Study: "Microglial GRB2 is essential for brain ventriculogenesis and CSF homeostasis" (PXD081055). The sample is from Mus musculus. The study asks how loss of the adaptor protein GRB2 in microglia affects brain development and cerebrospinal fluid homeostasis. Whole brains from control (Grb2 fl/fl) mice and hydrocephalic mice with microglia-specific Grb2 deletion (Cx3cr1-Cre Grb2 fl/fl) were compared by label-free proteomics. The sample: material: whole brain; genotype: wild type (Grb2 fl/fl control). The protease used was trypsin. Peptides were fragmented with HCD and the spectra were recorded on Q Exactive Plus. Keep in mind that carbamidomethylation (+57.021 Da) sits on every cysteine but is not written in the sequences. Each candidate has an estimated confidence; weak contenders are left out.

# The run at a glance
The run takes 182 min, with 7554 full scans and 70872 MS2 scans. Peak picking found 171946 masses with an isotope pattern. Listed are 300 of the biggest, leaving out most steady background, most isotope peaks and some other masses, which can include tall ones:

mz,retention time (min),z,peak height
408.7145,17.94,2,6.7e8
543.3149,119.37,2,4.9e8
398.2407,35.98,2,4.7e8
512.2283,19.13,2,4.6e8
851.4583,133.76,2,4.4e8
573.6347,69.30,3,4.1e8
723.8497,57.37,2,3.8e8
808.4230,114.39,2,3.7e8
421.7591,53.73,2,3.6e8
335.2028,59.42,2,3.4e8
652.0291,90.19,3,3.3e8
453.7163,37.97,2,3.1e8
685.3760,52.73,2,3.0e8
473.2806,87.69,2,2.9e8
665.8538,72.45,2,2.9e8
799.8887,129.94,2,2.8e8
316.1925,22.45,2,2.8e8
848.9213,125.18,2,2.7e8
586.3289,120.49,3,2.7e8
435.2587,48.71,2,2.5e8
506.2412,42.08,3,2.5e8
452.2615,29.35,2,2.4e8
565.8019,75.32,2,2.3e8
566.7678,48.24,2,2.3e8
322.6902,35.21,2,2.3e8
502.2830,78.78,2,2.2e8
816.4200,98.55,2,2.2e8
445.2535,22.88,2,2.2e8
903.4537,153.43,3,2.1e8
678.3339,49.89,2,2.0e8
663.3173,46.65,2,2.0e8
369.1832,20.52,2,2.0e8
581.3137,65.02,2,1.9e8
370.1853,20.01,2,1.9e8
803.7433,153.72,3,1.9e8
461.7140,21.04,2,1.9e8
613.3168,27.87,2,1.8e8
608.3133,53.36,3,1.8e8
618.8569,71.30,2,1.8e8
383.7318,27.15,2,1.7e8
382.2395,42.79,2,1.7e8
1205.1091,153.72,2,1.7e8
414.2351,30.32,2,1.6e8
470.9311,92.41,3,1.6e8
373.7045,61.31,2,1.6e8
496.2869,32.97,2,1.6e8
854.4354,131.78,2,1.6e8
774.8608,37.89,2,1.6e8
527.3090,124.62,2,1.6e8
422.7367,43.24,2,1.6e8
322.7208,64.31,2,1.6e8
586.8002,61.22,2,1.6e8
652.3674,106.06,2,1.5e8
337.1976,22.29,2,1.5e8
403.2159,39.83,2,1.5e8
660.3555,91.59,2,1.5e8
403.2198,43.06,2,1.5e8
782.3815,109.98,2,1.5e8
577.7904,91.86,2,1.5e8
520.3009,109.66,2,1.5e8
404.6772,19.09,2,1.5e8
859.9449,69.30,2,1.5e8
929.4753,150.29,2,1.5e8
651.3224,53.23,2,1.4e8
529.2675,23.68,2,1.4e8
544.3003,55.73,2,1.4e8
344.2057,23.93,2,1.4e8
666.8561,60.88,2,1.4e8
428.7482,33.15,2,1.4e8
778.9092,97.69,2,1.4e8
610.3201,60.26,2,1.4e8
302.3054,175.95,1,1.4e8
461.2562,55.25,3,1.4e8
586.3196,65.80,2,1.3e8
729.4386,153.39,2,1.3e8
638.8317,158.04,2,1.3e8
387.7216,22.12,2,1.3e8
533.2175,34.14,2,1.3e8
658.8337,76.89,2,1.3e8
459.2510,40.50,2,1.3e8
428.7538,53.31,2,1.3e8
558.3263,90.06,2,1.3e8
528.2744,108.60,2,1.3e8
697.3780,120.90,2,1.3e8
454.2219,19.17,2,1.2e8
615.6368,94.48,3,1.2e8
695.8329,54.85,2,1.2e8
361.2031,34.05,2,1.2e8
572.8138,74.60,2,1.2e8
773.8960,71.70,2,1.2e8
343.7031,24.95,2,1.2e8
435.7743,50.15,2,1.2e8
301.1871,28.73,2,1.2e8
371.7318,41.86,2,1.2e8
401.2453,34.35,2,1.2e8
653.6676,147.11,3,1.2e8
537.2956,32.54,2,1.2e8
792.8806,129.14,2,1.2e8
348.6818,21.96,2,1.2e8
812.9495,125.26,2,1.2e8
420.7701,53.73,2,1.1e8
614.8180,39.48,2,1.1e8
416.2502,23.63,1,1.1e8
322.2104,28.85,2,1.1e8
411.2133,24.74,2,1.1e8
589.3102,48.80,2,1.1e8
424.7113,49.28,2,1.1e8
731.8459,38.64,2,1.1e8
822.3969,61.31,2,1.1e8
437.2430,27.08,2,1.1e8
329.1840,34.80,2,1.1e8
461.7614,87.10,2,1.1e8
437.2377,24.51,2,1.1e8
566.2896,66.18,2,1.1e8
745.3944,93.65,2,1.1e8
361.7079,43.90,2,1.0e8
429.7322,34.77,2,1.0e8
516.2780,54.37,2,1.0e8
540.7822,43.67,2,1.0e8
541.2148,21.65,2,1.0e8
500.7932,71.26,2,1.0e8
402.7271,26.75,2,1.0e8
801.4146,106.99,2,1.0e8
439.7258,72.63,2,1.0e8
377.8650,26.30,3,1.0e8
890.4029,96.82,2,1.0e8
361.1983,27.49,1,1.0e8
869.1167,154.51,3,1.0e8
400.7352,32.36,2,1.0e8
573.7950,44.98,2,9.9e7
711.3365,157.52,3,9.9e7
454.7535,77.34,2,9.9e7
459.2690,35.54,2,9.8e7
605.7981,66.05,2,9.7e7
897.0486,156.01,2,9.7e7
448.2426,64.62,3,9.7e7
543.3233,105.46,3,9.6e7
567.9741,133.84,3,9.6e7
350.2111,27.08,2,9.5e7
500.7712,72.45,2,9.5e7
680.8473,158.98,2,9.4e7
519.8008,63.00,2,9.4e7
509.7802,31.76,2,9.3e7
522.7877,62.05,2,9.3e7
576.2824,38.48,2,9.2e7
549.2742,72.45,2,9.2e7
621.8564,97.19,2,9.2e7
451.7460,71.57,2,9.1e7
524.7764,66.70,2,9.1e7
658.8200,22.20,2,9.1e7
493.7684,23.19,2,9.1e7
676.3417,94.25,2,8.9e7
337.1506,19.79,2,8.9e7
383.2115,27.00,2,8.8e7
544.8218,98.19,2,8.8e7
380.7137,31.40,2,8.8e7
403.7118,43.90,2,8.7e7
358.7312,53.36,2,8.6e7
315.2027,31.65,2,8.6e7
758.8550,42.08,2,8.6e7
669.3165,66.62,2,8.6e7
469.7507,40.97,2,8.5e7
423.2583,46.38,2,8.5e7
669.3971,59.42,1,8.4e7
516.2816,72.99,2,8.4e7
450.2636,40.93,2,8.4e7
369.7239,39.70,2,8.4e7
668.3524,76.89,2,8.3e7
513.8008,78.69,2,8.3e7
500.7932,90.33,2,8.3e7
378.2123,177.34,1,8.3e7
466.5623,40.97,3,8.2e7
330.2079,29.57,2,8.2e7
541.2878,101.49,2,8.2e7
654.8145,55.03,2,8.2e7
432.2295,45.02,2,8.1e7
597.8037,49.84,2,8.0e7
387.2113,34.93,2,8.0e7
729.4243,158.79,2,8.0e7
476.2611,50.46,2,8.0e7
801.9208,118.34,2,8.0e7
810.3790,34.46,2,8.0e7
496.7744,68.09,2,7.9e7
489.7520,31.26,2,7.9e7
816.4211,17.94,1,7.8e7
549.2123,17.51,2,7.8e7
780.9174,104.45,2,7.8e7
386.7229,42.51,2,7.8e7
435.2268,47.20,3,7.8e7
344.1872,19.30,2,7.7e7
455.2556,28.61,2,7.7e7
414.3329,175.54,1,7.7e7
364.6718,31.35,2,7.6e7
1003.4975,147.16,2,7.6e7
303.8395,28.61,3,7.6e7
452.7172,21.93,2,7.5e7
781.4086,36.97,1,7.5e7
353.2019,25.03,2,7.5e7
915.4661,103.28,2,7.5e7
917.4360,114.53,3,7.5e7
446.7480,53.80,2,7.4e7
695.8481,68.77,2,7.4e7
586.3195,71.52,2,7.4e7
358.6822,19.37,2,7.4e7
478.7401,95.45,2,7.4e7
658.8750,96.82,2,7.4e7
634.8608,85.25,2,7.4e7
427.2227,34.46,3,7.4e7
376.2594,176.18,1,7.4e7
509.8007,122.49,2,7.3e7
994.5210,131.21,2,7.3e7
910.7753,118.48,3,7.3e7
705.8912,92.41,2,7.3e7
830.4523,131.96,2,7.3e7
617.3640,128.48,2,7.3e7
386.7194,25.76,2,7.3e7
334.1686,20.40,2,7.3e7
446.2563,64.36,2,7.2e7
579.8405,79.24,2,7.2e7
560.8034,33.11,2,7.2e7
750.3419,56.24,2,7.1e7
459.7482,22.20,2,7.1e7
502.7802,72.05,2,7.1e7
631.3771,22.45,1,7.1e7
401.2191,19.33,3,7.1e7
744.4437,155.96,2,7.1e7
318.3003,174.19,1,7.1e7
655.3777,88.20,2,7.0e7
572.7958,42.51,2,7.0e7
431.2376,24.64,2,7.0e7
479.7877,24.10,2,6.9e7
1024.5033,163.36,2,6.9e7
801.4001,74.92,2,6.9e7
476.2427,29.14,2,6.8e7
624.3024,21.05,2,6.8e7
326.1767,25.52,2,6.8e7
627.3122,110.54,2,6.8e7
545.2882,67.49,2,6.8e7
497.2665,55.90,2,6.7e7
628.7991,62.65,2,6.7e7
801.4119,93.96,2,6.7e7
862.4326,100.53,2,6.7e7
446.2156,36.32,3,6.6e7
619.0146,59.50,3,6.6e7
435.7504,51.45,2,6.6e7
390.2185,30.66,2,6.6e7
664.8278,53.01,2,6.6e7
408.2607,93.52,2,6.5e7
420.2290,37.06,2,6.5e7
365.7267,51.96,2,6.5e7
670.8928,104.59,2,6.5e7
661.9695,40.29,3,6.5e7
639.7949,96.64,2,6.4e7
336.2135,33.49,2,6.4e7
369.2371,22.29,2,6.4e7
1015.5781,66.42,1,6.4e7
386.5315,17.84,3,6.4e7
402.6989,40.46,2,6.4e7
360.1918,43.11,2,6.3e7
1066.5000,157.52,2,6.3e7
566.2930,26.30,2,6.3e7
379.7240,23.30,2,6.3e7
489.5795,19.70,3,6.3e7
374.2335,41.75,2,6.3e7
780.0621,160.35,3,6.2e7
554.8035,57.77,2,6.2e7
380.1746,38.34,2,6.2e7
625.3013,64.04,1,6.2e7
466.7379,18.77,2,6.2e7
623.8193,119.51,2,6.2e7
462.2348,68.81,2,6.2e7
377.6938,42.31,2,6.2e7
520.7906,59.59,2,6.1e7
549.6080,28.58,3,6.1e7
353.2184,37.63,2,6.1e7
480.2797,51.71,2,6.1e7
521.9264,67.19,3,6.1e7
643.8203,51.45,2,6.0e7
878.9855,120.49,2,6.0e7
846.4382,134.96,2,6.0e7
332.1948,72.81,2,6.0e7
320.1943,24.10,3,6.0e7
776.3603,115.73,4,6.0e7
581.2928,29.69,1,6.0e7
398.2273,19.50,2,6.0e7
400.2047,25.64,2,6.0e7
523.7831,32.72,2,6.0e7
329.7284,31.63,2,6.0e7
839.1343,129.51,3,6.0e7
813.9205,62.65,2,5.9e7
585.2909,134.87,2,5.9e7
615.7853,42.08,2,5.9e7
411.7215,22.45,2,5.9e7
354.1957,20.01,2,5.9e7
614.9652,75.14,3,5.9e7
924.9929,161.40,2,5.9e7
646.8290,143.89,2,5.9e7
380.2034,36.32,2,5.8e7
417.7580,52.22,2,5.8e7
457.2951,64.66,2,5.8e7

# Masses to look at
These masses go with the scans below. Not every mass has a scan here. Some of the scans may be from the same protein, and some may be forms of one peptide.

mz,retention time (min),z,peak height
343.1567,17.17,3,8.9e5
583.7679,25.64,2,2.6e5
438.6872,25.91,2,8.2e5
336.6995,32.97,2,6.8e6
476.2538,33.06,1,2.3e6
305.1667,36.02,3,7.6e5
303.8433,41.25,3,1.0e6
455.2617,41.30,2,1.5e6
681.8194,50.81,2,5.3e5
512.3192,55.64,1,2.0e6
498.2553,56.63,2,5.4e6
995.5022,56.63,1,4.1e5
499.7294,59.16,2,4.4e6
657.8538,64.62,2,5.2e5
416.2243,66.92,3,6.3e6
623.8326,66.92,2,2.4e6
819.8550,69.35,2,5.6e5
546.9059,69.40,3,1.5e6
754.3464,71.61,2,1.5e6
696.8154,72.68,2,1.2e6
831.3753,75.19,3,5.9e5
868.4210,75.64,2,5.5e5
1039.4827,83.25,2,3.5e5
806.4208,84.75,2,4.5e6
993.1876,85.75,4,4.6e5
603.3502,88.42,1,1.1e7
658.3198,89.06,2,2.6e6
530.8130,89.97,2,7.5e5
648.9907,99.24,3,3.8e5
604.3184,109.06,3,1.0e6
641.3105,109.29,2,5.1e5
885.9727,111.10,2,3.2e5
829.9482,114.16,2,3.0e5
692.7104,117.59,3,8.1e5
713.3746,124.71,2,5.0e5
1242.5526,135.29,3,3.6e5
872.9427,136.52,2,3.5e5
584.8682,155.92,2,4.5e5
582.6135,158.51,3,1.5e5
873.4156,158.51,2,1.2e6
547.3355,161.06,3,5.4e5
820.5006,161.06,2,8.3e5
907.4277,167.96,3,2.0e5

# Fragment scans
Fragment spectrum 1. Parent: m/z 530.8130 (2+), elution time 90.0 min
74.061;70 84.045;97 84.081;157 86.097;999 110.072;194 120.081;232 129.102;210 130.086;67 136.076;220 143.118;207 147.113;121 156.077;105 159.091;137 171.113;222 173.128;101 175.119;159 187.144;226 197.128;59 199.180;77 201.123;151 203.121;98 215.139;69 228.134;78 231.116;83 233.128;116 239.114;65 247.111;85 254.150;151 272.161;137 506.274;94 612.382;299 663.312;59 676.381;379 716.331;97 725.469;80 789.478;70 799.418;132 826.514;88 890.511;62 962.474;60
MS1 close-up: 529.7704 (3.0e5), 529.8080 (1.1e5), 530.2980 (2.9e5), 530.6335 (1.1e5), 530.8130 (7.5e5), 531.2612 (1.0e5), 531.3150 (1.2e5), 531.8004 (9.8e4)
Hits:
  VATLGLLM(ox)AR: confident, 99%
Protein: Neurochondrin (Ncdn, Q9Z0E0)
Interpreted peaks: 74.06 = imm. T | 86.10 = imm. L/I | 143.12 = a2 | 171.11 = b2 | 175.12 = y1 | 187.14 = internal TL-28 | 197.13 = internal TL-18 | 215.14 = internal TL | 254.15 = b3-18 | 272.16 = b3 | 506.27 = y4 | 612.38 = y6-64 | 676.38 = y6 | 725.47 = y7-64 | 826.51 = y8-64 | 890.51 = y8

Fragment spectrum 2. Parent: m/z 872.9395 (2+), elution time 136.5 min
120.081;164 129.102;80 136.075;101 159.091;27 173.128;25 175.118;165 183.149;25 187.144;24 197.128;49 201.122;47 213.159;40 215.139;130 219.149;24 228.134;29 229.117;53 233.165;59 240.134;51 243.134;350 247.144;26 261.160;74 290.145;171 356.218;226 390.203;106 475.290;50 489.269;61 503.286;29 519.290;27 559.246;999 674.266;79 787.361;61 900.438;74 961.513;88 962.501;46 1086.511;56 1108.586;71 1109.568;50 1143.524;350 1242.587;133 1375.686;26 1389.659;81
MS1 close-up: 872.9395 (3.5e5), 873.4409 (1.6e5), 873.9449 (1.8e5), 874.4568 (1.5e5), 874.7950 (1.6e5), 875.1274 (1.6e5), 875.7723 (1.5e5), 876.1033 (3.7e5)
Hits:
  IELFVGGELIDPGDDR: confident, 99%
Protein: Ubiquitin carboxyl-terminal hydrolase 9X (Usp9x, P70398)
Interpreted peaks: 120.08 = imm. F | 175.12 = y1 | 201.12 = internal ID-28 | 215.14 = a2 | 219.15 = internal FV-28 | 229.12 = internal ID | 233.17 = internal LF-28 | 243.13 = b2 | 247.14 = internal FV | 261.16 = internal LF | 290.15 = y2 | 356.22 = b3 | 390.20 = internal ELF | 475.29 = a4 | 489.27 = internal ELFV | 503.29 = b4 | 559.25 = y5 | 674.27 = y6 | 787.36 = y7 | 900.44 = y8 | 1086.51 = y10 | 1143.52 = y11 | 1242.59 = y12 | 1389.66 = y13

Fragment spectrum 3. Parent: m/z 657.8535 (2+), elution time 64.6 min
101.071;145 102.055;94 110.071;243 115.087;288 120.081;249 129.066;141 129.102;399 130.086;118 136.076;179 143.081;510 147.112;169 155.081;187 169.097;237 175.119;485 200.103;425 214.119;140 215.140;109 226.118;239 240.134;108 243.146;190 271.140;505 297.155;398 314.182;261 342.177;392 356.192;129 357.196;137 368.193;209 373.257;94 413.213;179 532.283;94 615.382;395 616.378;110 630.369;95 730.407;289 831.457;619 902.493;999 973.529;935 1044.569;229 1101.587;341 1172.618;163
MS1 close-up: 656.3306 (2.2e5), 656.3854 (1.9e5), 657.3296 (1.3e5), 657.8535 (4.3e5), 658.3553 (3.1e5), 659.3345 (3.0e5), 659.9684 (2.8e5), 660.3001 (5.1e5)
Hits:
  AAAGAAATDLEVVR: confident, 99%
Protein: GPI-anchor transamidase component PIGS (Pigs, Q6PD26)
Interpreted peaks: 101.07 = internal AG-28 | 102.06 = imm. E | 115.09 = a2 | 129.07 = internal AG | 143.08 = b2 | 175.12 = y1 | 200.10 = internal AAG | 214.12 = b3 | 243.15 = a4 | 271.14 = b4 | 314.18 = a5 | 342.18 = b5 | 373.26 = y3 | 413.21 = b6 | 615.38 = y5 | 730.41 = y6 | 831.46 = y7 | 902.49 = y8 | 973.53 = y9 | 1044.57 = y10 | 1101.59 = y11 | 1172.62 = y12

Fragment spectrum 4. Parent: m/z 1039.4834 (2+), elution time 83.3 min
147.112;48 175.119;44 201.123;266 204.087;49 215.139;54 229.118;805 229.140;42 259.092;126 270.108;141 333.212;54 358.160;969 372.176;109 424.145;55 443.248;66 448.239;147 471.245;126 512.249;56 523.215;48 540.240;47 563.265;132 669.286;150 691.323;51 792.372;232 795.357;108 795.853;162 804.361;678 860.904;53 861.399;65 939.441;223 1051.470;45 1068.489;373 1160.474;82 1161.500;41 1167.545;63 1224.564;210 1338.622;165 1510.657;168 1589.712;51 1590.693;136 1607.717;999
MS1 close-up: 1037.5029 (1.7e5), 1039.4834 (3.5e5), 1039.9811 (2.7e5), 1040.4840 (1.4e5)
Hits:
  VEELPGDNGVEFTQDDSVK: confident, 99%
Protein: F-box only protein 2 (Fbxo2, Q80UW2)
Interpreted peaks: 147.11 = y1 | 201.12 = a2 | 229.12 = b2 | 259.09 = internal EE | 270.11 = internal PGD | 333.21 = y3 | 358.16 = b3 | 372.18 = internal EEL | 443.25 = a4 | 448.24 = y4 | 471.25 = b4 | 540.24 = internal PGDNGV | 563.27 = y5 | 691.32 = y6 | 792.37 = y7 | 795.36 = y15-18(2+) | 795.85 = y15-17(2+) | 804.36 = y15(2+) | 860.90 = y16(2+) | 861.40 = y16(2+) isotope | 939.44 = y8 | 1068.49 = y9 | 1167.55 = y10 | 1224.56 = y11 | 1338.62 = y12 | 1510.66 = y14 | 1589.71 = y15-18 | 1590.69 = y15-17 | 1607.72 = y15

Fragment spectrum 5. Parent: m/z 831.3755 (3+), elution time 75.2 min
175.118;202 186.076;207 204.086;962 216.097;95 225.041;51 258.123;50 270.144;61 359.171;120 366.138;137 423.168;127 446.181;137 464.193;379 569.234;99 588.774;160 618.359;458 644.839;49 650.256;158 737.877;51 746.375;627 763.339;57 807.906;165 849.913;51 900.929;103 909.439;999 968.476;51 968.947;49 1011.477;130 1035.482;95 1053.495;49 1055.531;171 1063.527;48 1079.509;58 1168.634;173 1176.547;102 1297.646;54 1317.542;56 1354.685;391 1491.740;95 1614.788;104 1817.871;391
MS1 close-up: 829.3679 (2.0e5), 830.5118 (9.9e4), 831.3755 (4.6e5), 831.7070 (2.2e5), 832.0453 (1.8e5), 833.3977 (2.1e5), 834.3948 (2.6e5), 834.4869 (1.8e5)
Hits: no reliable match

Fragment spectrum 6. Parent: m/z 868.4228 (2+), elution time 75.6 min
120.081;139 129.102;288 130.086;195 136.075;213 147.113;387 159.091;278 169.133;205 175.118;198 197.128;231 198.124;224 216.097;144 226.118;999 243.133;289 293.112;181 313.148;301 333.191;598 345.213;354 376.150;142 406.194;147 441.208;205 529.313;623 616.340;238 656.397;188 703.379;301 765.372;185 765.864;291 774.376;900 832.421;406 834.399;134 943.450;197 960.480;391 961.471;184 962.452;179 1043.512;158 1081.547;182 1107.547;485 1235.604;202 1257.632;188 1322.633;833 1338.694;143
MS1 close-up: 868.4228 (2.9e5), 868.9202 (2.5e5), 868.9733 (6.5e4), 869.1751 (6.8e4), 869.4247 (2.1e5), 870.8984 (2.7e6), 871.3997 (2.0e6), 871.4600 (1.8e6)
Hits:
  STPQSQFQESSPVWK: probable, 90%
Protein: Methylmalonyl-CoA epimerase, mitochondrial (Mcee, Q9D1I5)
Interpreted peaks: 120.08 = imm. F | 129.10 = y1-18 | 130.09 = y1-17 | 147.11 = y1 | 159.09 = imm. W | 169.13 = internal PV-28 | 197.13 = internal PV | 198.12 = internal PQ-28 | 216.10 = internal QS | 226.12 = internal PQ | 313.15 = internal PQS | 333.19 = y2 | 441.21 = internal PQSQ | 529.31 = y4 | 616.34 = y5 | 703.38 = y6 | 765.37 = y13-18(2+) | 765.86 = y13-17(2+) | 774.38 = y13(2+) | 832.42 = y7 | 943.45 = y8-17 | 960.48 = y8 | 1107.55 = y9 | 1235.60 = y10 | 1322.63 = y11

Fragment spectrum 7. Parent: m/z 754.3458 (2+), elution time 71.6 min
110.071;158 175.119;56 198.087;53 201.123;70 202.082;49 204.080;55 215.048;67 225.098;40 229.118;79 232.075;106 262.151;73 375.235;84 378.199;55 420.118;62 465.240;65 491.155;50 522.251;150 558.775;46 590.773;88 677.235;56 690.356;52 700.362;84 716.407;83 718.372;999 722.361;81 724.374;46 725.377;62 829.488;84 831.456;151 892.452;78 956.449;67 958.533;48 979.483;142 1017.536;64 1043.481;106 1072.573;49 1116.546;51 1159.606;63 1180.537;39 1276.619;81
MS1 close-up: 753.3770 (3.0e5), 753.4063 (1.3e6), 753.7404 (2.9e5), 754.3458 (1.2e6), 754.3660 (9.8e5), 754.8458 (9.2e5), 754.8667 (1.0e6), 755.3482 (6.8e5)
Hits:
  ACGSDWIPVGSSGSK: confident, 99%
Protein: Neurochondrin (Ncdn, Q9Z0E0)
Interpreted peaks: 204.08 = a2 | 232.08 = b2 | 378.20 = y4 | 420.12 = internal CGSD | 491.16 = b5 | 522.25 = y6 | 677.24 = b6 | 700.36 = y8-18 | 718.37 = y8 | 831.46 = y9 | 1017.54 = y10 | 1276.62 = y13

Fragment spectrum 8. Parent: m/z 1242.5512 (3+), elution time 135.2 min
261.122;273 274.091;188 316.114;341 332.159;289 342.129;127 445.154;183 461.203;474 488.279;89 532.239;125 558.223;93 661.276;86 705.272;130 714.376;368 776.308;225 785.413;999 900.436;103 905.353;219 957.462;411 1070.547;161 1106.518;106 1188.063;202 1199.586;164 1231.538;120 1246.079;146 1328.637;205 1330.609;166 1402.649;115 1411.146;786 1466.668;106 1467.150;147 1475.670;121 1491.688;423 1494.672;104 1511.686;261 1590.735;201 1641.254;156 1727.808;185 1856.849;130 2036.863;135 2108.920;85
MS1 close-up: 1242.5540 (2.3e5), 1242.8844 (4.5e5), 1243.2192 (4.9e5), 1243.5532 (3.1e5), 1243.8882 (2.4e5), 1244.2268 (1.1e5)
Hits:
  AEDEPYAEPYADYGGLQEHVYEEIGDAPELEAR: confident, 99%
Protein: Amyloid-beta A4 precursor protein-binding family A member 1 (Apba1, B2RUJ5)
Interpreted peaks: 261.12 = internal PY | 316.11 = b3 | 332.16 = internal PYA | 342.13 = internal DEP | 445.15 = b4 | 461.20 = internal EPYA | 488.28 = y4 | 705.27 = b6 | 714.38 = y6 | 776.31 = b7 | 785.41 = y7 | 900.44 = y8 | 905.35 = b8 | 957.46 = y9 | 1070.55 = y10 | 1106.52 = y20(2+) | 1188.06 = y21(2+) | 1199.59 = y11 | 1328.64 = y12 | 1402.65 = y25-17(2+) | 1411.15 = y25(2+) | 1466.67 = y26-18(2+) | 1467.15 = y26-17(2+) | 1475.67 = y26(2+) | 1491.69 = y13 | 1590.74 = y14 | 1641.25 = y29(2+) | 1727.81 = y15 | 1856.85 = y16

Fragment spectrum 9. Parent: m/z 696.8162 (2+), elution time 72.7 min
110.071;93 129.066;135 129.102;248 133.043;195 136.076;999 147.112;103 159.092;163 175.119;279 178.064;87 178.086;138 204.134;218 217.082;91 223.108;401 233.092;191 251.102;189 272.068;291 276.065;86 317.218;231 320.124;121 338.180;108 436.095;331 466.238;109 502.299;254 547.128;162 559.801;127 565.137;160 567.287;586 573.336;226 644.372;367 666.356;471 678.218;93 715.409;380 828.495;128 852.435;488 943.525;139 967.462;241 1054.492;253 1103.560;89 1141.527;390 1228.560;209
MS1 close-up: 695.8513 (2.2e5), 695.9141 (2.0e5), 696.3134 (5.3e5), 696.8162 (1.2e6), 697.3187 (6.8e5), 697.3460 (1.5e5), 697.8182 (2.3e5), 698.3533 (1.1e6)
Hits:
  (ac)-SCCDLAAAGQLGK: confident, 99%
Protein: Neurochondrin (Ncdn, Q9Z0E0)
Interpreted peaks: 129.10 = y1-18 | 133.04 = imm. C(cam) | 147.11 = y1 | 204.13 = y2 | 272.07 = b2-18 | 317.22 = y3 | 436.10 = internal CCD | 502.30 = y5 | 547.13 = b4-18 | 565.14 = b4 | 573.34 = y6 | 644.37 = y7 | 678.22 = b5 | 715.41 = y8 | 828.50 = y9 | 943.53 = y10 | 1103.56 = y11

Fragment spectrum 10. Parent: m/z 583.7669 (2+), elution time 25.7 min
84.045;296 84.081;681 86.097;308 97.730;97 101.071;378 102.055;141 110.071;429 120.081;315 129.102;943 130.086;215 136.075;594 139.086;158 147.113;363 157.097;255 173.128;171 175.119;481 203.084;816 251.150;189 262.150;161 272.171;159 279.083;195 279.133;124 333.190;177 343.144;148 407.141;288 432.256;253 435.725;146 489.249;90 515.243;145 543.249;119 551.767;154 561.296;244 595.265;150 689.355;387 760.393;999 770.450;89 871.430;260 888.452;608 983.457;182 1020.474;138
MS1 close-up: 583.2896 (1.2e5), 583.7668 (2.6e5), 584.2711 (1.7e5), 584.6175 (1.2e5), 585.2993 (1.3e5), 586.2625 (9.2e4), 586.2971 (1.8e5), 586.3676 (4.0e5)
Hits:
  M(ox)MQAQEAVSR: possible, 60%
  MM(ox)QAQEAVSR: possible, 40%
Protein: Amyloid-beta A4 precursor protein-binding family A member 1 (Apba1, B2RUJ5) (or a close relative)
Interpreted peaks for the first candidate: 84.05 = imm. E-18 | 101.07 = imm. Q | 102.06 = imm. E | 175.12 = y1 | 262.15 = y2 | 279.08 = b2 | 343.14 = b3-64 | 407.14 = b3 | 432.26 = y4 | 435.73 = y8-18(2+) | 551.77 = prec-64(2+) | 561.30 = y5 | 689.36 = y6 | 760.39 = y7 | 871.43 = y8-17 | 888.45 = y8

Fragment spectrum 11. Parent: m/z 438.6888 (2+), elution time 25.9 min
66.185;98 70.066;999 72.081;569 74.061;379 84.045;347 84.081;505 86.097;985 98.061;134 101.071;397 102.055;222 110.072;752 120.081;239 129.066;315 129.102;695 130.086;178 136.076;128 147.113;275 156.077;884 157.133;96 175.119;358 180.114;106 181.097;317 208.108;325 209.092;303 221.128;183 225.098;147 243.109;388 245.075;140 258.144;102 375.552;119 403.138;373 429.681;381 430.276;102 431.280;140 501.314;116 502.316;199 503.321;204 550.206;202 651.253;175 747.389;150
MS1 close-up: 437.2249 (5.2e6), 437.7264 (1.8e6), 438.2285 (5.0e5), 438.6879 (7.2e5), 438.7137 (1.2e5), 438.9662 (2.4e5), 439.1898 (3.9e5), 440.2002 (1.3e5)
Hits:
  QPTFCSH: confident, 99%
Protein: Protein kinase C gamma type (Prkcg, P63318) (or a close relative)
Interpreted peaks: 70.07 = imm. P | 74.06 = imm. T | 84.05 = imm. Q-17 | 101.07 = a1 | 110.07 = imm. H | 120.08 = imm. F | 156.08 = y1 | 208.11 = b2-18 | 209.09 = b2-17 | 225.10 = y2-18 | 243.11 = y2 | 403.14 = y3 | 429.68 = prec-18(2+) | 550.21 = y4 | 651.25 = y5

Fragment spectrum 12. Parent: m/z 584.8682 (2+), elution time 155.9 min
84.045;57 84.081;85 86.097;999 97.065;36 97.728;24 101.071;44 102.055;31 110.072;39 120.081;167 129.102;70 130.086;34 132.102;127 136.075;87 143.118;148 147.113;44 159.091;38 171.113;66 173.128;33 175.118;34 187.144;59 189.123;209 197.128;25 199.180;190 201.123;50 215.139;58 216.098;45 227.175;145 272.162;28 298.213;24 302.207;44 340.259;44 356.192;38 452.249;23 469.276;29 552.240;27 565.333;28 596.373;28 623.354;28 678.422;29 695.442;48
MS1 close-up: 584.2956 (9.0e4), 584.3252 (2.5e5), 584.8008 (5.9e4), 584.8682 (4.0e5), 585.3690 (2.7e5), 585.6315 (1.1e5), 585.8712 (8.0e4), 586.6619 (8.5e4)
Hits:
  LLLAANVATLGL: confident, 99%
Protein: Neurochondrin (Ncdn, Q9Z0E0)
Interpreted peaks: 86.10 = imm. L/I | 132.10 = y1 | 171.11 = y2-18 | 187.14 = internal TL-28 | 189.12 = y2 | 197.13 = internal TL-18 | 199.18 = a2 | 215.14 = internal TL | 227.18 = b2 | 272.16 = internal VAT | 298.21 = internal LLA | 302.21 = y3 | 340.26 = b3 | 356.19 = internal AANV | 596.37 = b6 | 678.42 = b7-17 | 695.44 = b7

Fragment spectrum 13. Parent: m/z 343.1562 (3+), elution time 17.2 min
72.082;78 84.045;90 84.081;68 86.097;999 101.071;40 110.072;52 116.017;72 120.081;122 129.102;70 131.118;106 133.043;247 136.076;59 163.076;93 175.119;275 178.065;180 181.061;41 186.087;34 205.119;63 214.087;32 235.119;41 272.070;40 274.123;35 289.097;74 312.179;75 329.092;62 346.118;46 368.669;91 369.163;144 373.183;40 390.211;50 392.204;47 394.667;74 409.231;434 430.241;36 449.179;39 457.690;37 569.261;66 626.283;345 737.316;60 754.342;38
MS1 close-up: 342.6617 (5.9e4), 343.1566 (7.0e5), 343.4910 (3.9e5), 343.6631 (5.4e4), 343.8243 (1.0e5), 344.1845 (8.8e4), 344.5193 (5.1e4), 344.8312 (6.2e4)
Hits:
  ICQGCPHR: confident, 99%
Protein: Ubiquitin carboxyl-terminal hydrolase 9X (Usp9x, P70398) (or a close relative)
Interpreted peaks: 84.05 = imm. Q-17 | 86.10 = imm. L/I | 101.07 = imm. Q | 110.07 = imm. H | 133.04 = imm. C(cam) | 175.12 = y1 | 186.09 = internal QG | 205.12 = y3(2+) | 235.12 = internal PH | 274.12 = b2 | 289.10 = internal CQ | 312.18 = y2 | 346.12 = internal CQG | 369.16 = y6-17(2+) | 392.20 = y3-17 | 409.23 = y3 | 449.18 = y7-17(2+) | 457.69 = y7(2+) | 569.26 = y4 | 626.28 = y5 | 737.32 = y6-17 | 754.34 = y6

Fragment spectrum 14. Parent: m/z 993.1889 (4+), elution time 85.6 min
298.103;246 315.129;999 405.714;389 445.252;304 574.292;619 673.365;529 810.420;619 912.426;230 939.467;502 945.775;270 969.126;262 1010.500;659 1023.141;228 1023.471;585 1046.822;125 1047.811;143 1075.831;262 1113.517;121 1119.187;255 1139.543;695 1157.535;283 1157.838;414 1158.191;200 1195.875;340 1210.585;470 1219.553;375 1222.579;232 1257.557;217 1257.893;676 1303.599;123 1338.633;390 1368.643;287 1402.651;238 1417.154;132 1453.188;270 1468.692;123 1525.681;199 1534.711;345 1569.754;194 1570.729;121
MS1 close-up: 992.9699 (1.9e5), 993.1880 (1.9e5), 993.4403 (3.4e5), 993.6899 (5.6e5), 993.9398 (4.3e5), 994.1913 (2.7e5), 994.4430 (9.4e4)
Hits:
  AQDADDESAYAVQYRPEAEEYTEQAEAEHVEAAQR: probable, 90%
Protein: Amyloid-beta A4 precursor protein-binding family A member 1 (Apba1, B2RUJ5)
Interpreted peaks: 298.10 = b3-17 | 315.13 = b3 | 405.71 = y7(2+) | 445.25 = y4 | 574.29 = y5 | 673.37 = y6 | 810.42 = y7 | 939.47 = y8 | 1010.50 = y9 | 1023.14 = y26(3+) | 1023.47 = y26(3+) isotope | 1046.82 = y27(3+) | 1075.83 = y28(3+) | 1139.54 = y10 | 1210.59 = y11 | 1257.56 = y33(3+) | 1257.89 = y33(3+) isotope | 1303.60 = y22(2+) | 1338.63 = y12 | 1417.15 = y24(2+) | 1525.68 = y26-17(2+)

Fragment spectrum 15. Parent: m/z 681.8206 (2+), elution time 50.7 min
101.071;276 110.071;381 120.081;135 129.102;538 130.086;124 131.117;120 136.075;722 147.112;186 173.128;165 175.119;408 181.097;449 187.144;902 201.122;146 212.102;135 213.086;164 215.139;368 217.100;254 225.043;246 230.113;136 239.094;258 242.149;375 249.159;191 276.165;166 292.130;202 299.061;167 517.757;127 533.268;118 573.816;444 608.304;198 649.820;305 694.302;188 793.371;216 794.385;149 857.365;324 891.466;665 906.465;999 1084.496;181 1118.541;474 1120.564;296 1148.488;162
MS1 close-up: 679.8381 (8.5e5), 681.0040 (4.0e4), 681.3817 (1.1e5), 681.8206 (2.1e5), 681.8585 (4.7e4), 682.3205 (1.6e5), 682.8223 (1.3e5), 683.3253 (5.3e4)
Hits:
  M(ox)PPDPYLQETR: confident, 99%
Protein: Proline-rich transmembrane protein 1 (Prrt1, O35449)
Interpreted peaks: 101.07 = imm. Q | 136.08 = imm. Y | 175.12 = y1 | 181.10 = b2-64 | 217.10 = a2 | 276.17 = y2 | 533.27 = y4 | 608.30 = y10(2+) | 649.82 = prec-64(2+) | 906.47 = y7 | 1118.54 = y9

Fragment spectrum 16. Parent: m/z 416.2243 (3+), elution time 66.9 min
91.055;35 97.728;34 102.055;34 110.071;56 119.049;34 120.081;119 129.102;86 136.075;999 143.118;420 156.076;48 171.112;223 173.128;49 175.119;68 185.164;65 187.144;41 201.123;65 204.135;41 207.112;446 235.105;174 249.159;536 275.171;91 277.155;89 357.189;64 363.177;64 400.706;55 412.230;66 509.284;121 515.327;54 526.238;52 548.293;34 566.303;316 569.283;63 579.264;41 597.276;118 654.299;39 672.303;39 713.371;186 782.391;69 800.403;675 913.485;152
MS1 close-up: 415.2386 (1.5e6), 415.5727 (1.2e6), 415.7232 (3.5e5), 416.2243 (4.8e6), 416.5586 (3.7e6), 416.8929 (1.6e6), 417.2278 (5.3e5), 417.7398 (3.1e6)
Hits:
  VAYISFGPHAGK: confident, 99%
Protein: Large ribosomal subunit protein eL14 (Rpl14, Q9CR57)
Interpreted peaks: 110.07 = imm. H | 120.08 = imm. F | 129.10 = y1-18 | 136.08 = imm. Y | 143.12 = a2 | 171.11 = b2 | 173.13 = internal IS-28 | 201.12 = internal IS | 204.14 = y2 | 207.11 = internal AY-28 | 235.11 = internal AY | 249.16 = internal YI-28 | 275.17 = y3 | 277.16 = internal YI | 357.19 = y7(2+) | 363.18 = internal GPHA | 400.71 = y8(2+) | 412.23 = y4 | 509.28 = y5 | 566.30 = y6 | 713.37 = y7 | 782.39 = y8-18 | 800.40 = y8 | 913.49 = y9

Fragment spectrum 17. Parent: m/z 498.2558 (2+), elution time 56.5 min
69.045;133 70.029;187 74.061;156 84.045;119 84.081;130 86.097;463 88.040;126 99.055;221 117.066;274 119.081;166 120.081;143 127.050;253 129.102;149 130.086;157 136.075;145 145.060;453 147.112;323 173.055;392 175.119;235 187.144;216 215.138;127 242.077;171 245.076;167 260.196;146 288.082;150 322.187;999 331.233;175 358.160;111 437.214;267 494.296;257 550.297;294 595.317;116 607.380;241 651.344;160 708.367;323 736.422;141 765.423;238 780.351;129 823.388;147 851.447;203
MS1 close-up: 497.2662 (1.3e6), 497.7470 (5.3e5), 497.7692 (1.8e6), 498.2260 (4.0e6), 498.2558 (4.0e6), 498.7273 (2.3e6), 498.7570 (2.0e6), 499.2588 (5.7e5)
Hits:
  GSDELYAIK: confident, 99%
Protein: Protein kinase C gamma type (Prkcg, P63318)
Interpreted peaks: 84.05 = imm. E-18 | 84.08 = imm. K-17 | 86.10 = imm. L/I | 88.04 = imm. D | 117.07 = a2 | 127.05 = b2-18 | 129.10 = y1-18 | 130.09 = y1-17 | 136.08 = imm. Y | 145.06 = b2 | 147.11 = y1 | 242.08 = b3-18 | 260.20 = y2 | 331.23 = y3 | 358.16 = internal DEL | 494.30 = y4 | 607.38 = y5 | 736.42 = y6 | 851.45 = y7

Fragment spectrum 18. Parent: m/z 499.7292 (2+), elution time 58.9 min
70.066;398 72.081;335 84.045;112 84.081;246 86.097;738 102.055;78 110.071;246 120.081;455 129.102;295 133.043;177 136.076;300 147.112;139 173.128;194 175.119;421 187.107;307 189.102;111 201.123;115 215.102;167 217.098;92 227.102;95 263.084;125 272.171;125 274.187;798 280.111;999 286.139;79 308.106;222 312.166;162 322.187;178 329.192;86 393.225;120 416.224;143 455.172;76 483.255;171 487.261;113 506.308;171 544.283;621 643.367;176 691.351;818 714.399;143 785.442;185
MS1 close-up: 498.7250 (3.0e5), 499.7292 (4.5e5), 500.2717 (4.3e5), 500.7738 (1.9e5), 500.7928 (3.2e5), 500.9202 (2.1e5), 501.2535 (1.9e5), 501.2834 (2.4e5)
Hits:
  CFFGASPGR: confident, 99%
Protein: Protein kinase C gamma type (Prkcg, P63318)
Interpreted peaks: 70.07 = imm. P | 120.08 = imm. F | 133.04 = a1 | 175.12 = y1 | 280.11 = a2 | 308.11 = b2 | 312.17 = y3-17 | 329.19 = y3 | 416.22 = y4 | 455.17 = b3 | 487.26 = y5 | 544.28 = y6 | 691.35 = y7

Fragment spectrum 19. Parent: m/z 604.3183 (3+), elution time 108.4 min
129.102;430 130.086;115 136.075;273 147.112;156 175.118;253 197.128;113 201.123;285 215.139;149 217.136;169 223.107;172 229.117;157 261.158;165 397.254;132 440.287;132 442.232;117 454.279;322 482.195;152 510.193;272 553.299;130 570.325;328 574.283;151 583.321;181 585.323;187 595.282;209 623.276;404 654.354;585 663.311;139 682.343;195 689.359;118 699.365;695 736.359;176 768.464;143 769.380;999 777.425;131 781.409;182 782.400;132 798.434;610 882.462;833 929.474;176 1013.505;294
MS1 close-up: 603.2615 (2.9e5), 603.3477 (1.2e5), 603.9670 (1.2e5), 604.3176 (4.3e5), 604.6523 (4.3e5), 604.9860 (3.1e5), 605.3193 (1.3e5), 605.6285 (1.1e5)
Hits:
  DLKLDNVMLDAEGHIK: confident, 99%
Protein: Protein kinase C gamma type (Prkcg, P63318)
Interpreted peaks: 129.10 = y1-18 | 130.09 = y1-17 | 147.11 = y1 | 201.12 = a2 | 229.12 = b2 | 397.25 = y3 | 454.28 = y4 | 583.32 = y5 | 585.32 = b5 | 654.35 = y6 | 682.34 = b6-17 | 699.37 = b6 | 769.38 = y7 | 781.41 = b7-17 | 798.43 = b7 | 882.46 = y8 | 929.47 = b8 | 1013.51 = y9

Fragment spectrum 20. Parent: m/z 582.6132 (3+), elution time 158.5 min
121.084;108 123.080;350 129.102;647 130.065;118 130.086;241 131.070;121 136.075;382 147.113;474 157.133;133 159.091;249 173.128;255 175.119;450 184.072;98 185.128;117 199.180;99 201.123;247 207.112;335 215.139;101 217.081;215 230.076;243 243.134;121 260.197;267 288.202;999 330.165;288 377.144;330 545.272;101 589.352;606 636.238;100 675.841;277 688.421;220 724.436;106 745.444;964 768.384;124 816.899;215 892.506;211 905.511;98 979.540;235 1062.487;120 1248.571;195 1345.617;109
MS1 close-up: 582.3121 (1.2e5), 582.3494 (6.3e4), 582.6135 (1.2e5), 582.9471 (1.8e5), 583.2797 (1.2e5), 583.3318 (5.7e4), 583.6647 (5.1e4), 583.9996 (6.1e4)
Hits:
  NDFMGAMSFGVSELLK: confident, 99%
Protein: Protein kinase C gamma type (Prkcg, P63318)
Interpreted peaks: 129.10 = y1-18 | 130.09 = y1-17 | 147.11 = y1 | 230.08 = b2 | 260.20 = y2 | 330.17 = internal SEL | 377.14 = b3 | 589.35 = y5 | 636.24 = b6 | 688.42 = y6 | 745.44 = y7 | 892.51 = y8 | 979.54 = y9

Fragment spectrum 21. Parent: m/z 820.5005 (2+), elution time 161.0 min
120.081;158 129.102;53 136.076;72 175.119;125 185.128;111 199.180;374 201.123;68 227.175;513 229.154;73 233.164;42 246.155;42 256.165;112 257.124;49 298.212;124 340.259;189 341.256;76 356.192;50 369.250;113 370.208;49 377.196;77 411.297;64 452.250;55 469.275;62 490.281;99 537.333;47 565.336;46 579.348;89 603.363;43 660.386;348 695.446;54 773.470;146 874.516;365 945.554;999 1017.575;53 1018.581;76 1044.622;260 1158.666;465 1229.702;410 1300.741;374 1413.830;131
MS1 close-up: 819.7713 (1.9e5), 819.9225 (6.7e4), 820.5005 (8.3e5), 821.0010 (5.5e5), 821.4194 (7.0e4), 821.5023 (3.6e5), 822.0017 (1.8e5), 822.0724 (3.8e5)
Against scan 12, the neutral mass is about 471.26 Da heavier. Shared peaks include that scan's b2, b3 and b7. Moved by the same mass: scan 12's y1 to 603.36 (y5 here), y2 to 660.39 (y6 here), y3 to 773.47 (y7 here).
Hits:
  LLLAANVATLGLLMAR: confident, 99%
Protein: Neurochondrin (Ncdn, Q9Z0E0)
Interpreted peaks: 175.12 = y1 | 185.13 = internal LA | 199.18 = a2 | 227.18 = b2 | 246.16 = y2 | 256.17 = internal LAA | 257.12 = internal AAN | 298.21 = internal LLA | 340.26 = b3 | 356.19 = internal AANV | 369.25 = internal LLAA | 370.21 = internal LAAN | 377.20 = y3 | 411.30 = b4 | 490.28 = y4 | 579.35 = b6-17 | 603.36 = y5 | 660.39 = y6 | 695.45 = b7 | 773.47 = y7 | 874.52 = y8 | 945.55 = y9 | 1044.62 = y10 | 1158.67 = y11 | 1229.70 = y12 | 1300.74 = y13 | 1413.83 = y14

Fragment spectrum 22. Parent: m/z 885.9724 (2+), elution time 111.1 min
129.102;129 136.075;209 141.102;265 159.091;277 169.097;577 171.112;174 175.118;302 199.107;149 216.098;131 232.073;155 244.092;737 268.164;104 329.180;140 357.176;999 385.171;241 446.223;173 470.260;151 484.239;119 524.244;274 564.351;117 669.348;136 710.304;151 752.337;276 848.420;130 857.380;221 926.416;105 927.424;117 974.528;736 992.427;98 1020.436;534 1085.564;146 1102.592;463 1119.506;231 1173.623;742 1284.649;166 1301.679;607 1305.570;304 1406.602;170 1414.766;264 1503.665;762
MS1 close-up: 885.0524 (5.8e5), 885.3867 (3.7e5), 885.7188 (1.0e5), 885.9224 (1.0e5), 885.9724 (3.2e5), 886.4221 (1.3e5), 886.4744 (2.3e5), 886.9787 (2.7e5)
Hits:
  NELLQAQSPPELYLR: confident, 99%
Protein: BAG family molecular chaperone regulator 5 (Bag5, Q8CI32)
Interpreted peaks: 136.08 = imm. Y | 175.12 = y1 | 216.10 = a2 | 244.09 = b2 | 329.18 = a3 | 357.18 = b3 | 470.26 = b4 | 564.35 = y4 | 974.53 = y8 | 1085.56 = y9-17 | 1102.59 = y9 | 1173.62 = y10 | 1284.65 = y11-17 | 1301.68 = y11 | 1414.77 = y12
Probable second peptide in the scan: APVPTGEVYFADSFDR/2 at m/z 885.92, with 169.10 = b2 | 268.16 = b3 | 524.24 = y4 | 710.30 = y6 | 857.38 = y7 | 1020.44 = y8 | 1119.51 = y9 | 1305.57 = y11 | 1503.67 = y13

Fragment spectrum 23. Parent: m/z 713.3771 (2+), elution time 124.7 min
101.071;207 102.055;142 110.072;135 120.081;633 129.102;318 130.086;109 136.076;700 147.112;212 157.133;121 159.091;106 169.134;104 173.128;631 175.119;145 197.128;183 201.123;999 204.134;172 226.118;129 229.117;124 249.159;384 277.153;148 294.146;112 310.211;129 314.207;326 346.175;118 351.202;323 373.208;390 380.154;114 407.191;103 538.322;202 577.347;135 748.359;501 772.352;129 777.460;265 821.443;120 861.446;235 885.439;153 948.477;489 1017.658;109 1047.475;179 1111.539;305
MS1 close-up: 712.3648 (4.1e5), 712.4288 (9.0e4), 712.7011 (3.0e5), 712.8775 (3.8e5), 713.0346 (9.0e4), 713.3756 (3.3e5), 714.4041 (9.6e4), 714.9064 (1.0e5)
Hits:
  LAQNILSYLDM(ox)K picked at isotope +1: likely, 70%
Protein: BAG family molecular chaperone regulator 5 (Bag5, Q8CI32), if the peptide is right
Interpreted peaks: 101.07 = imm. Q | 129.10 = y1-18 | 130.09 = y1-17 | 136.08 = imm. Y | 147.11 = y1 | 157.13 = a2 | 294.15 = y2 | 772.35 = y6 | 821.44 = y7-64 | 885.44 = y7

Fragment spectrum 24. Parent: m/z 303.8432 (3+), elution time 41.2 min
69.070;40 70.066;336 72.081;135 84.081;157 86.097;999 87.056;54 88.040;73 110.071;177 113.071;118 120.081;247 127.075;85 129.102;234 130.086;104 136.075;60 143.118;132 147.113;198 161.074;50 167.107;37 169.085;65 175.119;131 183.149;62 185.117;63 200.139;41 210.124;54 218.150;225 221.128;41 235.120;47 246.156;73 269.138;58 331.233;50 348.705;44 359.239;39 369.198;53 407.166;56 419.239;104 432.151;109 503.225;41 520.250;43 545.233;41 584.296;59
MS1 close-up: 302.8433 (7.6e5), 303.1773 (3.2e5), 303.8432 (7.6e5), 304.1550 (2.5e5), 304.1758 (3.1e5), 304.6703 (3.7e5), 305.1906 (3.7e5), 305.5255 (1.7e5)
Hits:
  NVHDLLAK: confident, 99%
Protein: Ubiquitin carboxyl-terminal hydrolase 9X (Usp9x, P70398) (or a close relative)
Interpreted peaks: 72.08 = imm. V | 84.08 = imm. K-17 | 86.10 = imm. L/I | 87.06 = a1 | 88.04 = imm. D | 110.07 = imm. H | 129.10 = y1-18 | 130.09 = y1-17 | 147.11 = y1 | 200.14 = y2-18 | 218.15 = y2 | 331.23 = y3 | 348.71 = y6(2+)

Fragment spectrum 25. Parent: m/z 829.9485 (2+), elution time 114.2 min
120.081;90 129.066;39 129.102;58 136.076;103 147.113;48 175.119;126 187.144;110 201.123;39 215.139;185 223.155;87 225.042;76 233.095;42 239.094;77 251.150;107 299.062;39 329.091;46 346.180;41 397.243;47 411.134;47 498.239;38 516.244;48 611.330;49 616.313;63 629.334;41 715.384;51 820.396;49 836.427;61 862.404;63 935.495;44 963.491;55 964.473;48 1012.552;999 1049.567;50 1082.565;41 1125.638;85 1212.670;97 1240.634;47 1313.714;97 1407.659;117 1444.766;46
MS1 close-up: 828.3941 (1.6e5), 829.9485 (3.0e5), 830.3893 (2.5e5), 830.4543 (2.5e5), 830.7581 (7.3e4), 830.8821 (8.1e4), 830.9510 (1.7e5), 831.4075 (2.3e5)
Hits:
  TLMTSLPSLVQQQGR: confident, 99%
Protein: Neurochondrin (Ncdn, Q9Z0E0)
Interpreted peaks: 175.12 = y1 | 187.14 = a2 | 201.12 = internal SL | 215.14 = b2 | 233.10 = internal MT | 346.18 = b3 | 397.24 = internal PSLV | 516.24 = b5-18 | 616.31 = y5 | 629.33 = b6-18 | 715.38 = y6 | 1012.55 = y9 | 1125.64 = y10 | 1212.67 = y11 | 1313.71 = y12 | 1444.77 = y13

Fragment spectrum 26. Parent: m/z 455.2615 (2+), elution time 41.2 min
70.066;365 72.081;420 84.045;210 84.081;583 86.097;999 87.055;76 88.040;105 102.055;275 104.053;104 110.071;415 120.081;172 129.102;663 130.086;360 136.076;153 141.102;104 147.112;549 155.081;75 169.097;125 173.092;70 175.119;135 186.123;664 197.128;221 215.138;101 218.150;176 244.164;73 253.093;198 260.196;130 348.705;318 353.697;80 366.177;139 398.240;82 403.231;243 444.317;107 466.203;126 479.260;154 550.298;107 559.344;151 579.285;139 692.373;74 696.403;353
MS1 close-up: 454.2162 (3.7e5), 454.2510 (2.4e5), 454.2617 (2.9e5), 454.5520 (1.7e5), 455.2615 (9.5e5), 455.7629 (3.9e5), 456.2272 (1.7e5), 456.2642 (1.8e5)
The same neutral mass as scan 24, at another charge and at about the same time. Shared peaks include scan 24's y1, y2 and y6(2+).
Hits:
  NVHDLLAK: confident, 99%
Protein: Ubiquitin carboxyl-terminal hydrolase 9X (Usp9x, P70398) (or a close relative)
Interpreted peaks: 72.08 = imm. V | 84.08 = imm. K-17 | 86.10 = imm. L/I | 87.06 = a1 | 88.04 = imm. D | 110.07 = imm. H | 129.10 = y1-18 | 130.09 = y1-17 | 147.11 = y1 | 186.12 = a2 | 218.15 = y2 | 253.09 = internal HD | 348.71 = y6(2+) | 366.18 = internal HDL | 398.24 = y7(2+) | 444.32 = y4 | 466.20 = b4 | 479.26 = internal HDLL | 559.34 = y5 | 579.29 = b5 | 692.37 = b6 | 696.40 = y6

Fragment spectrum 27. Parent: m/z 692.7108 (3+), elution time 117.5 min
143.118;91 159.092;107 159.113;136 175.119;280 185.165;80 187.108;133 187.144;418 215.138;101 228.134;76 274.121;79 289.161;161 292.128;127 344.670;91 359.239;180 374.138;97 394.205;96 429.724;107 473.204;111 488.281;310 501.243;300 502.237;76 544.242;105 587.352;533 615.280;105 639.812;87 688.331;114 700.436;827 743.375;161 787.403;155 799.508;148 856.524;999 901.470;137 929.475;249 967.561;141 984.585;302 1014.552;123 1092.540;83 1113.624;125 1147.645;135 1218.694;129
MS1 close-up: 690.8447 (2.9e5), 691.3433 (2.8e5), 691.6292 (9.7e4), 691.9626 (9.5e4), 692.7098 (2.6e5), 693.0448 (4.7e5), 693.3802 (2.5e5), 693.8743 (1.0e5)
Hits:
  SVKPEM(ox)VAAYQGVLVELAR: confident, 99%
Protein: Neurochondrin (Ncdn, Q9Z0E0)
Interpreted peaks: 159.11 = a2 | 175.12 = y1 | 187.11 = b2 | 292.13 = internal YQ | 344.67 = b6(2+) | 359.24 = y3 | 374.14 = internal PEM(ox) | 394.21 = b7(2+) | 429.72 = b8(2+) | 473.20 = internal PEM(ox)V | 488.28 = y4 | 502.24 = internal KPEM(ox) | 544.24 = internal PEM(ox)VA | 587.35 = y5 | 615.28 = internal PEM(ox)VAA | 688.33 = b6 | 700.44 = y6 | 787.40 = b7 | 799.51 = y7 | 856.52 = y8 | 929.48 = b9 | 967.56 = y9-17 | 984.59 = y9 | 1092.54 = b10 | 1147.65 = y10 | 1218.69 = y11

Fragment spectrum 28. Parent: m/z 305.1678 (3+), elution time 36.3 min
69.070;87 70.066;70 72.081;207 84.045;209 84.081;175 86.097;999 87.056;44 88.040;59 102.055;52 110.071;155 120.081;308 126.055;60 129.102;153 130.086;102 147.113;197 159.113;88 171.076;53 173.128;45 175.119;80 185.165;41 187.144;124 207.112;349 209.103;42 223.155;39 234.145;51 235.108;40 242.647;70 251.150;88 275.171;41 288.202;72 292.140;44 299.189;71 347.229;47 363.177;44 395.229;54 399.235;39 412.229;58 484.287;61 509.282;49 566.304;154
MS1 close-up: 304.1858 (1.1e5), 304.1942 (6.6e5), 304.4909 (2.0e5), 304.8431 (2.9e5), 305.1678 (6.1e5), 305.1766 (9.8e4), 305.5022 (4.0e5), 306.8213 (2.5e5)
Against scan 16, this peptide measures about 333.17 Da lighter. Recurring here: scan 16's y3, y4, y5 and y6.
Hits:
  ISFGPHAGK: confident, 99%
Protein: Large ribosomal subunit protein eL14 (Rpl14, Q9CR57)
Interpreted peaks: 70.07 = imm. P | 84.08 = imm. K-17 | 86.10 = imm. L/I | 110.07 = imm. H | 120.08 = imm. F | 129.10 = y1-18 | 130.09 = y1-17 | 147.11 = y1 | 173.13 = a2 | 207.11 = internal SF-28 | 209.10 = internal HA | 235.11 = internal SF | 275.17 = y3 | 292.14 = internal GPH | 363.18 = internal GPHA | 412.23 = y4 | 509.28 = y5 | 566.30 = y6

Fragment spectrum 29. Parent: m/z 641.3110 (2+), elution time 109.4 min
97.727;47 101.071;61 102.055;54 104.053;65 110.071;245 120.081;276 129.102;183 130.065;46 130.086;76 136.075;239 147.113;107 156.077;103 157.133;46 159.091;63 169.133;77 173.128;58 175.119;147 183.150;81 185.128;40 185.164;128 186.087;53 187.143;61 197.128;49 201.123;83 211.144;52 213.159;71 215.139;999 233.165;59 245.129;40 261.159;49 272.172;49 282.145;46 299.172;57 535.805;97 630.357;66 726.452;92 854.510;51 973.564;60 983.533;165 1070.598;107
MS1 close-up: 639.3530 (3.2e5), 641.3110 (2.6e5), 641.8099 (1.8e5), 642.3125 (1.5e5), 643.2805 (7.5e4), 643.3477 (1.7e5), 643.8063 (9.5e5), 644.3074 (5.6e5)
Hits:
  SCGSNSYVLVPV: possible, 60%
Protein: Fractalkine (Cx3cl1, O35188), if the peptide is right
Interpreted peaks: 136.08 = imm. Y | 197.13 = y2-18 | 215.14 = y2

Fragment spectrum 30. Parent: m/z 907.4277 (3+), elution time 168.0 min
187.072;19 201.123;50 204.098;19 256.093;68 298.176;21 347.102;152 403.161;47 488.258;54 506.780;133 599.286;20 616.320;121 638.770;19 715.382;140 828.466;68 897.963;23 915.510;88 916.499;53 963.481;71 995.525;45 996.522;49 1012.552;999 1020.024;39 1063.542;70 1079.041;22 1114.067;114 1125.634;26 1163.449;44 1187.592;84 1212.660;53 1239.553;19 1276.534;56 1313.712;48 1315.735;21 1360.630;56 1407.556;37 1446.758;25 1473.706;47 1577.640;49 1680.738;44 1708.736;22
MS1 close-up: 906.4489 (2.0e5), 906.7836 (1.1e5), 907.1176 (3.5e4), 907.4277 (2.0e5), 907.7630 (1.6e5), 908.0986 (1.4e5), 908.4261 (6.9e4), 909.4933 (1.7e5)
Hits: no reliable match

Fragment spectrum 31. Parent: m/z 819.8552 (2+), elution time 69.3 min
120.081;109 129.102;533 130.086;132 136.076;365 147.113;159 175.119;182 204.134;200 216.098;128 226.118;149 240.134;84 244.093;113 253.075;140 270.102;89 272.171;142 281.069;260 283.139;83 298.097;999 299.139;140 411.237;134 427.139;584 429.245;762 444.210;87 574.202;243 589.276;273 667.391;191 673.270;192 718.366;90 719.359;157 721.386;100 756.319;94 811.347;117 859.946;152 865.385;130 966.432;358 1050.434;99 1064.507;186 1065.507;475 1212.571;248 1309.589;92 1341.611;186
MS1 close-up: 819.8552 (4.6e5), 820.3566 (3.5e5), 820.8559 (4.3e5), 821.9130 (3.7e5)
Hits:
  CHEFVTFECPGAGK: confident, 99%
Protein: Protein kinase C gamma type (Prkcg, P63318)
Interpreted peaks: 120.08 = imm. F | 129.10 = y1-18 | 130.09 = y1-17 | 147.11 = y1 | 204.13 = y2 | 226.12 = internal PGA | 270.10 = a2 | 283.14 = internal PGAG | 298.10 = b2 | 427.14 = b3 | 429.25 = y5 | 574.20 = b4 | 589.28 = y6 | 673.27 = b5 | 756.32 = b6-18 | 811.35 = prec-17(2+) | 865.39 = y8 | 966.43 = y9 | 1050.43 = b8 | 1065.51 = y10 | 1212.57 = y11 | 1341.61 = y12

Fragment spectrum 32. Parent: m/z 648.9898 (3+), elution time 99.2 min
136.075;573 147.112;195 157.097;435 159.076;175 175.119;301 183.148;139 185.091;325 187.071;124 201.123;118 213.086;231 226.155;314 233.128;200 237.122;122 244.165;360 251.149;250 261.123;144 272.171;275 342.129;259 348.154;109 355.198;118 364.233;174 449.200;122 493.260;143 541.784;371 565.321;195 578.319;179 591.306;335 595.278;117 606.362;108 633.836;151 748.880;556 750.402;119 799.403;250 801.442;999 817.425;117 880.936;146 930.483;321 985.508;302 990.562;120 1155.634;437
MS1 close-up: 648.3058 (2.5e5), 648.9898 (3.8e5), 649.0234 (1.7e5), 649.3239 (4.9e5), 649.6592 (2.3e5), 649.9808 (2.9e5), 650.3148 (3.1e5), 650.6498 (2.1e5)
Hits:
  SPYTPDEPKEPIWVMR: confident, 99%
Protein: Amyloid-beta A4 precursor protein-binding family A member 1 (Apba1, B2RUJ5)
Interpreted peaks: 136.08 = imm. Y | 157.10 = a2 | 175.12 = y1 | 185.09 = b2 | 213.09 = internal PD | 226.16 = internal PK | 233.13 = internal PY-28 | 261.12 = internal PY | 342.13 = internal PDE | 348.15 = b3 | 355.20 = internal EPK | 449.20 = b4 | 578.32 = y9(2+) | 591.31 = y4 | 633.84 = y10-18(2+) | 748.88 = y12(2+) | 799.40 = y13(2+) | 801.44 = y6 | 880.94 = y14(2+) | 930.48 = y7 | 1155.63 = y9

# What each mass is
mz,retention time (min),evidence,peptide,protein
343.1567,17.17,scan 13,ICQGCPHR,Usp9x (or a close relative)
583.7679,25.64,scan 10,M(ox)MQAQEAVSR (site uncertain),Apba1 (or a close relative)
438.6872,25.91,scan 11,QPTFCSH,Prkcg (or a close relative)
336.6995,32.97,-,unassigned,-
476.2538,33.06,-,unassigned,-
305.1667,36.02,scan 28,ISFGPHAGK,Rpl14
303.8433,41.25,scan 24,NVHDLLAK,Usp9x (or a close relative)
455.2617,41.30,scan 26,NVHDLLAK,Usp9x (or a close relative)
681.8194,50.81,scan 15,M(ox)PPDPYLQETR,Prrt1
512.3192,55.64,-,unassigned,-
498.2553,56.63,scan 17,GSDELYAIK,Prkcg
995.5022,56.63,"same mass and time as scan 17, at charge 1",GSDELYAIK,Prkcg
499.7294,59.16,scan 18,CFFGASPGR,Prkcg
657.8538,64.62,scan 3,AAAGAAATDLEVVR,Pigs
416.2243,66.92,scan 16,VAYISFGPHAGK,Rpl14
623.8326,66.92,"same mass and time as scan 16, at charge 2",VAYISFGPHAGK,Rpl14
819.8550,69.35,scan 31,CHEFVTFECPGAGK,Prkcg
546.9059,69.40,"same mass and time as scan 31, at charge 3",CHEFVTFECPGAGK,Prkcg
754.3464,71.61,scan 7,ACGSDWIPVGSSGSK,Ncdn
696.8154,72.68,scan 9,(ac)-SCCDLAAAGQLGK,Ncdn
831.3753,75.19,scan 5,unassigned,-
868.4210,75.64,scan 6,STPQSQFQESSPVWK,Mcee
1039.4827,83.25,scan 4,VEELPGDNGVEFTQDDSVK,Fbxo2
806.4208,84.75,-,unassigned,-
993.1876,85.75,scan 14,AQDADDESAYAVQYRPEAEEYTEQAEAEHVEAAQR,Apba1
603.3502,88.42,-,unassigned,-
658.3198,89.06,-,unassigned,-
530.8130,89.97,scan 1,VATLGLLM(ox)AR,Ncdn
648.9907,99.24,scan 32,SPYTPDEPKEPIWVMR,Apba1
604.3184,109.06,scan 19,DLKLDNVMLDAEGHIK,Prkcg
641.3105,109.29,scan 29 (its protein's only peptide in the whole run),SCGSNSYVLVPV (uncertain),"Cx3cl1, if the peptide is right (rests on one peptide)"
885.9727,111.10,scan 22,NELLQAQSPPELYLR,Bag5
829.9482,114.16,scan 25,TLMTSLPSLVQQQGR,Ncdn
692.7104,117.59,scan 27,SVKPEM(ox)VAAYQGVLVELAR,Ncdn
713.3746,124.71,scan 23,LAQNILSYLDM(ox)K picked at isotope +1 (uncertain),"Bag5, if the peptide is right"
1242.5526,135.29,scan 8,AEDEPYAEPYADYGGLQEHVYEEIGDAPELEAR,Apba1
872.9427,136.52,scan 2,IELFVGGELIDPGDDR,Usp9x
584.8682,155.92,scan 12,LLLAANVATLGL,Ncdn
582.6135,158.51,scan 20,NDFMGAMSFGVSELLK,Prkcg
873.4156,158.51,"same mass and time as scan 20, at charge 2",NDFMGAMSFGVSELLK,Prkcg
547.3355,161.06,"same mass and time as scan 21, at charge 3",LLLAANVATLGLLMAR,Ncdn
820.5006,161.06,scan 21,LLLAANVATLGLLMAR,Ncdn
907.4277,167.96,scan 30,unassigned,-

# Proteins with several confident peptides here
- Scans 1, 7, 9, 12, 21, 25 and 27: 7 peptides of Neurochondrin (Ncdn, Q9Z0E0). These scans cover residues 2-14, 291-305, 548-578 and 678-696 of its 729 residues.
- Scans 2, 13, 24 and 26: 3 peptides of Ubiquitin carboxyl-terminal hydrolase 9X (Usp9x, P70398). These scans cover residues 448-455, 932-947 and 1723-1730 of its 2559 residues. 2 of the peptides could also come from a close relative.
- Scans 8, 10, 14 and 32: 4 peptides of Amyloid-beta A4 precursor protein-binding family A member 1 (Apba1, B2RUJ5). These scans cover residues 113-147, 182-214, 372-387 and 488-497 of its 842 residues. 1 of the peptides could also come from a close relative.
- Scans 11, 17, 18, 19, 20 and 31: 6 peptides of Protein kinase C gamma type (Prkcg, P63318). These scans cover residues 45-51, 77-90, 253-268, 337-345, 372-380 and 480-495 of its 697 residues. 1 of the peptides could also come from a close relative.
- Scans 16 and 28: 2 peptides of Large ribosomal subunit protein eL14 (Rpl14, Q9CR57). These scans cover residues 12-23 of its 217 residues.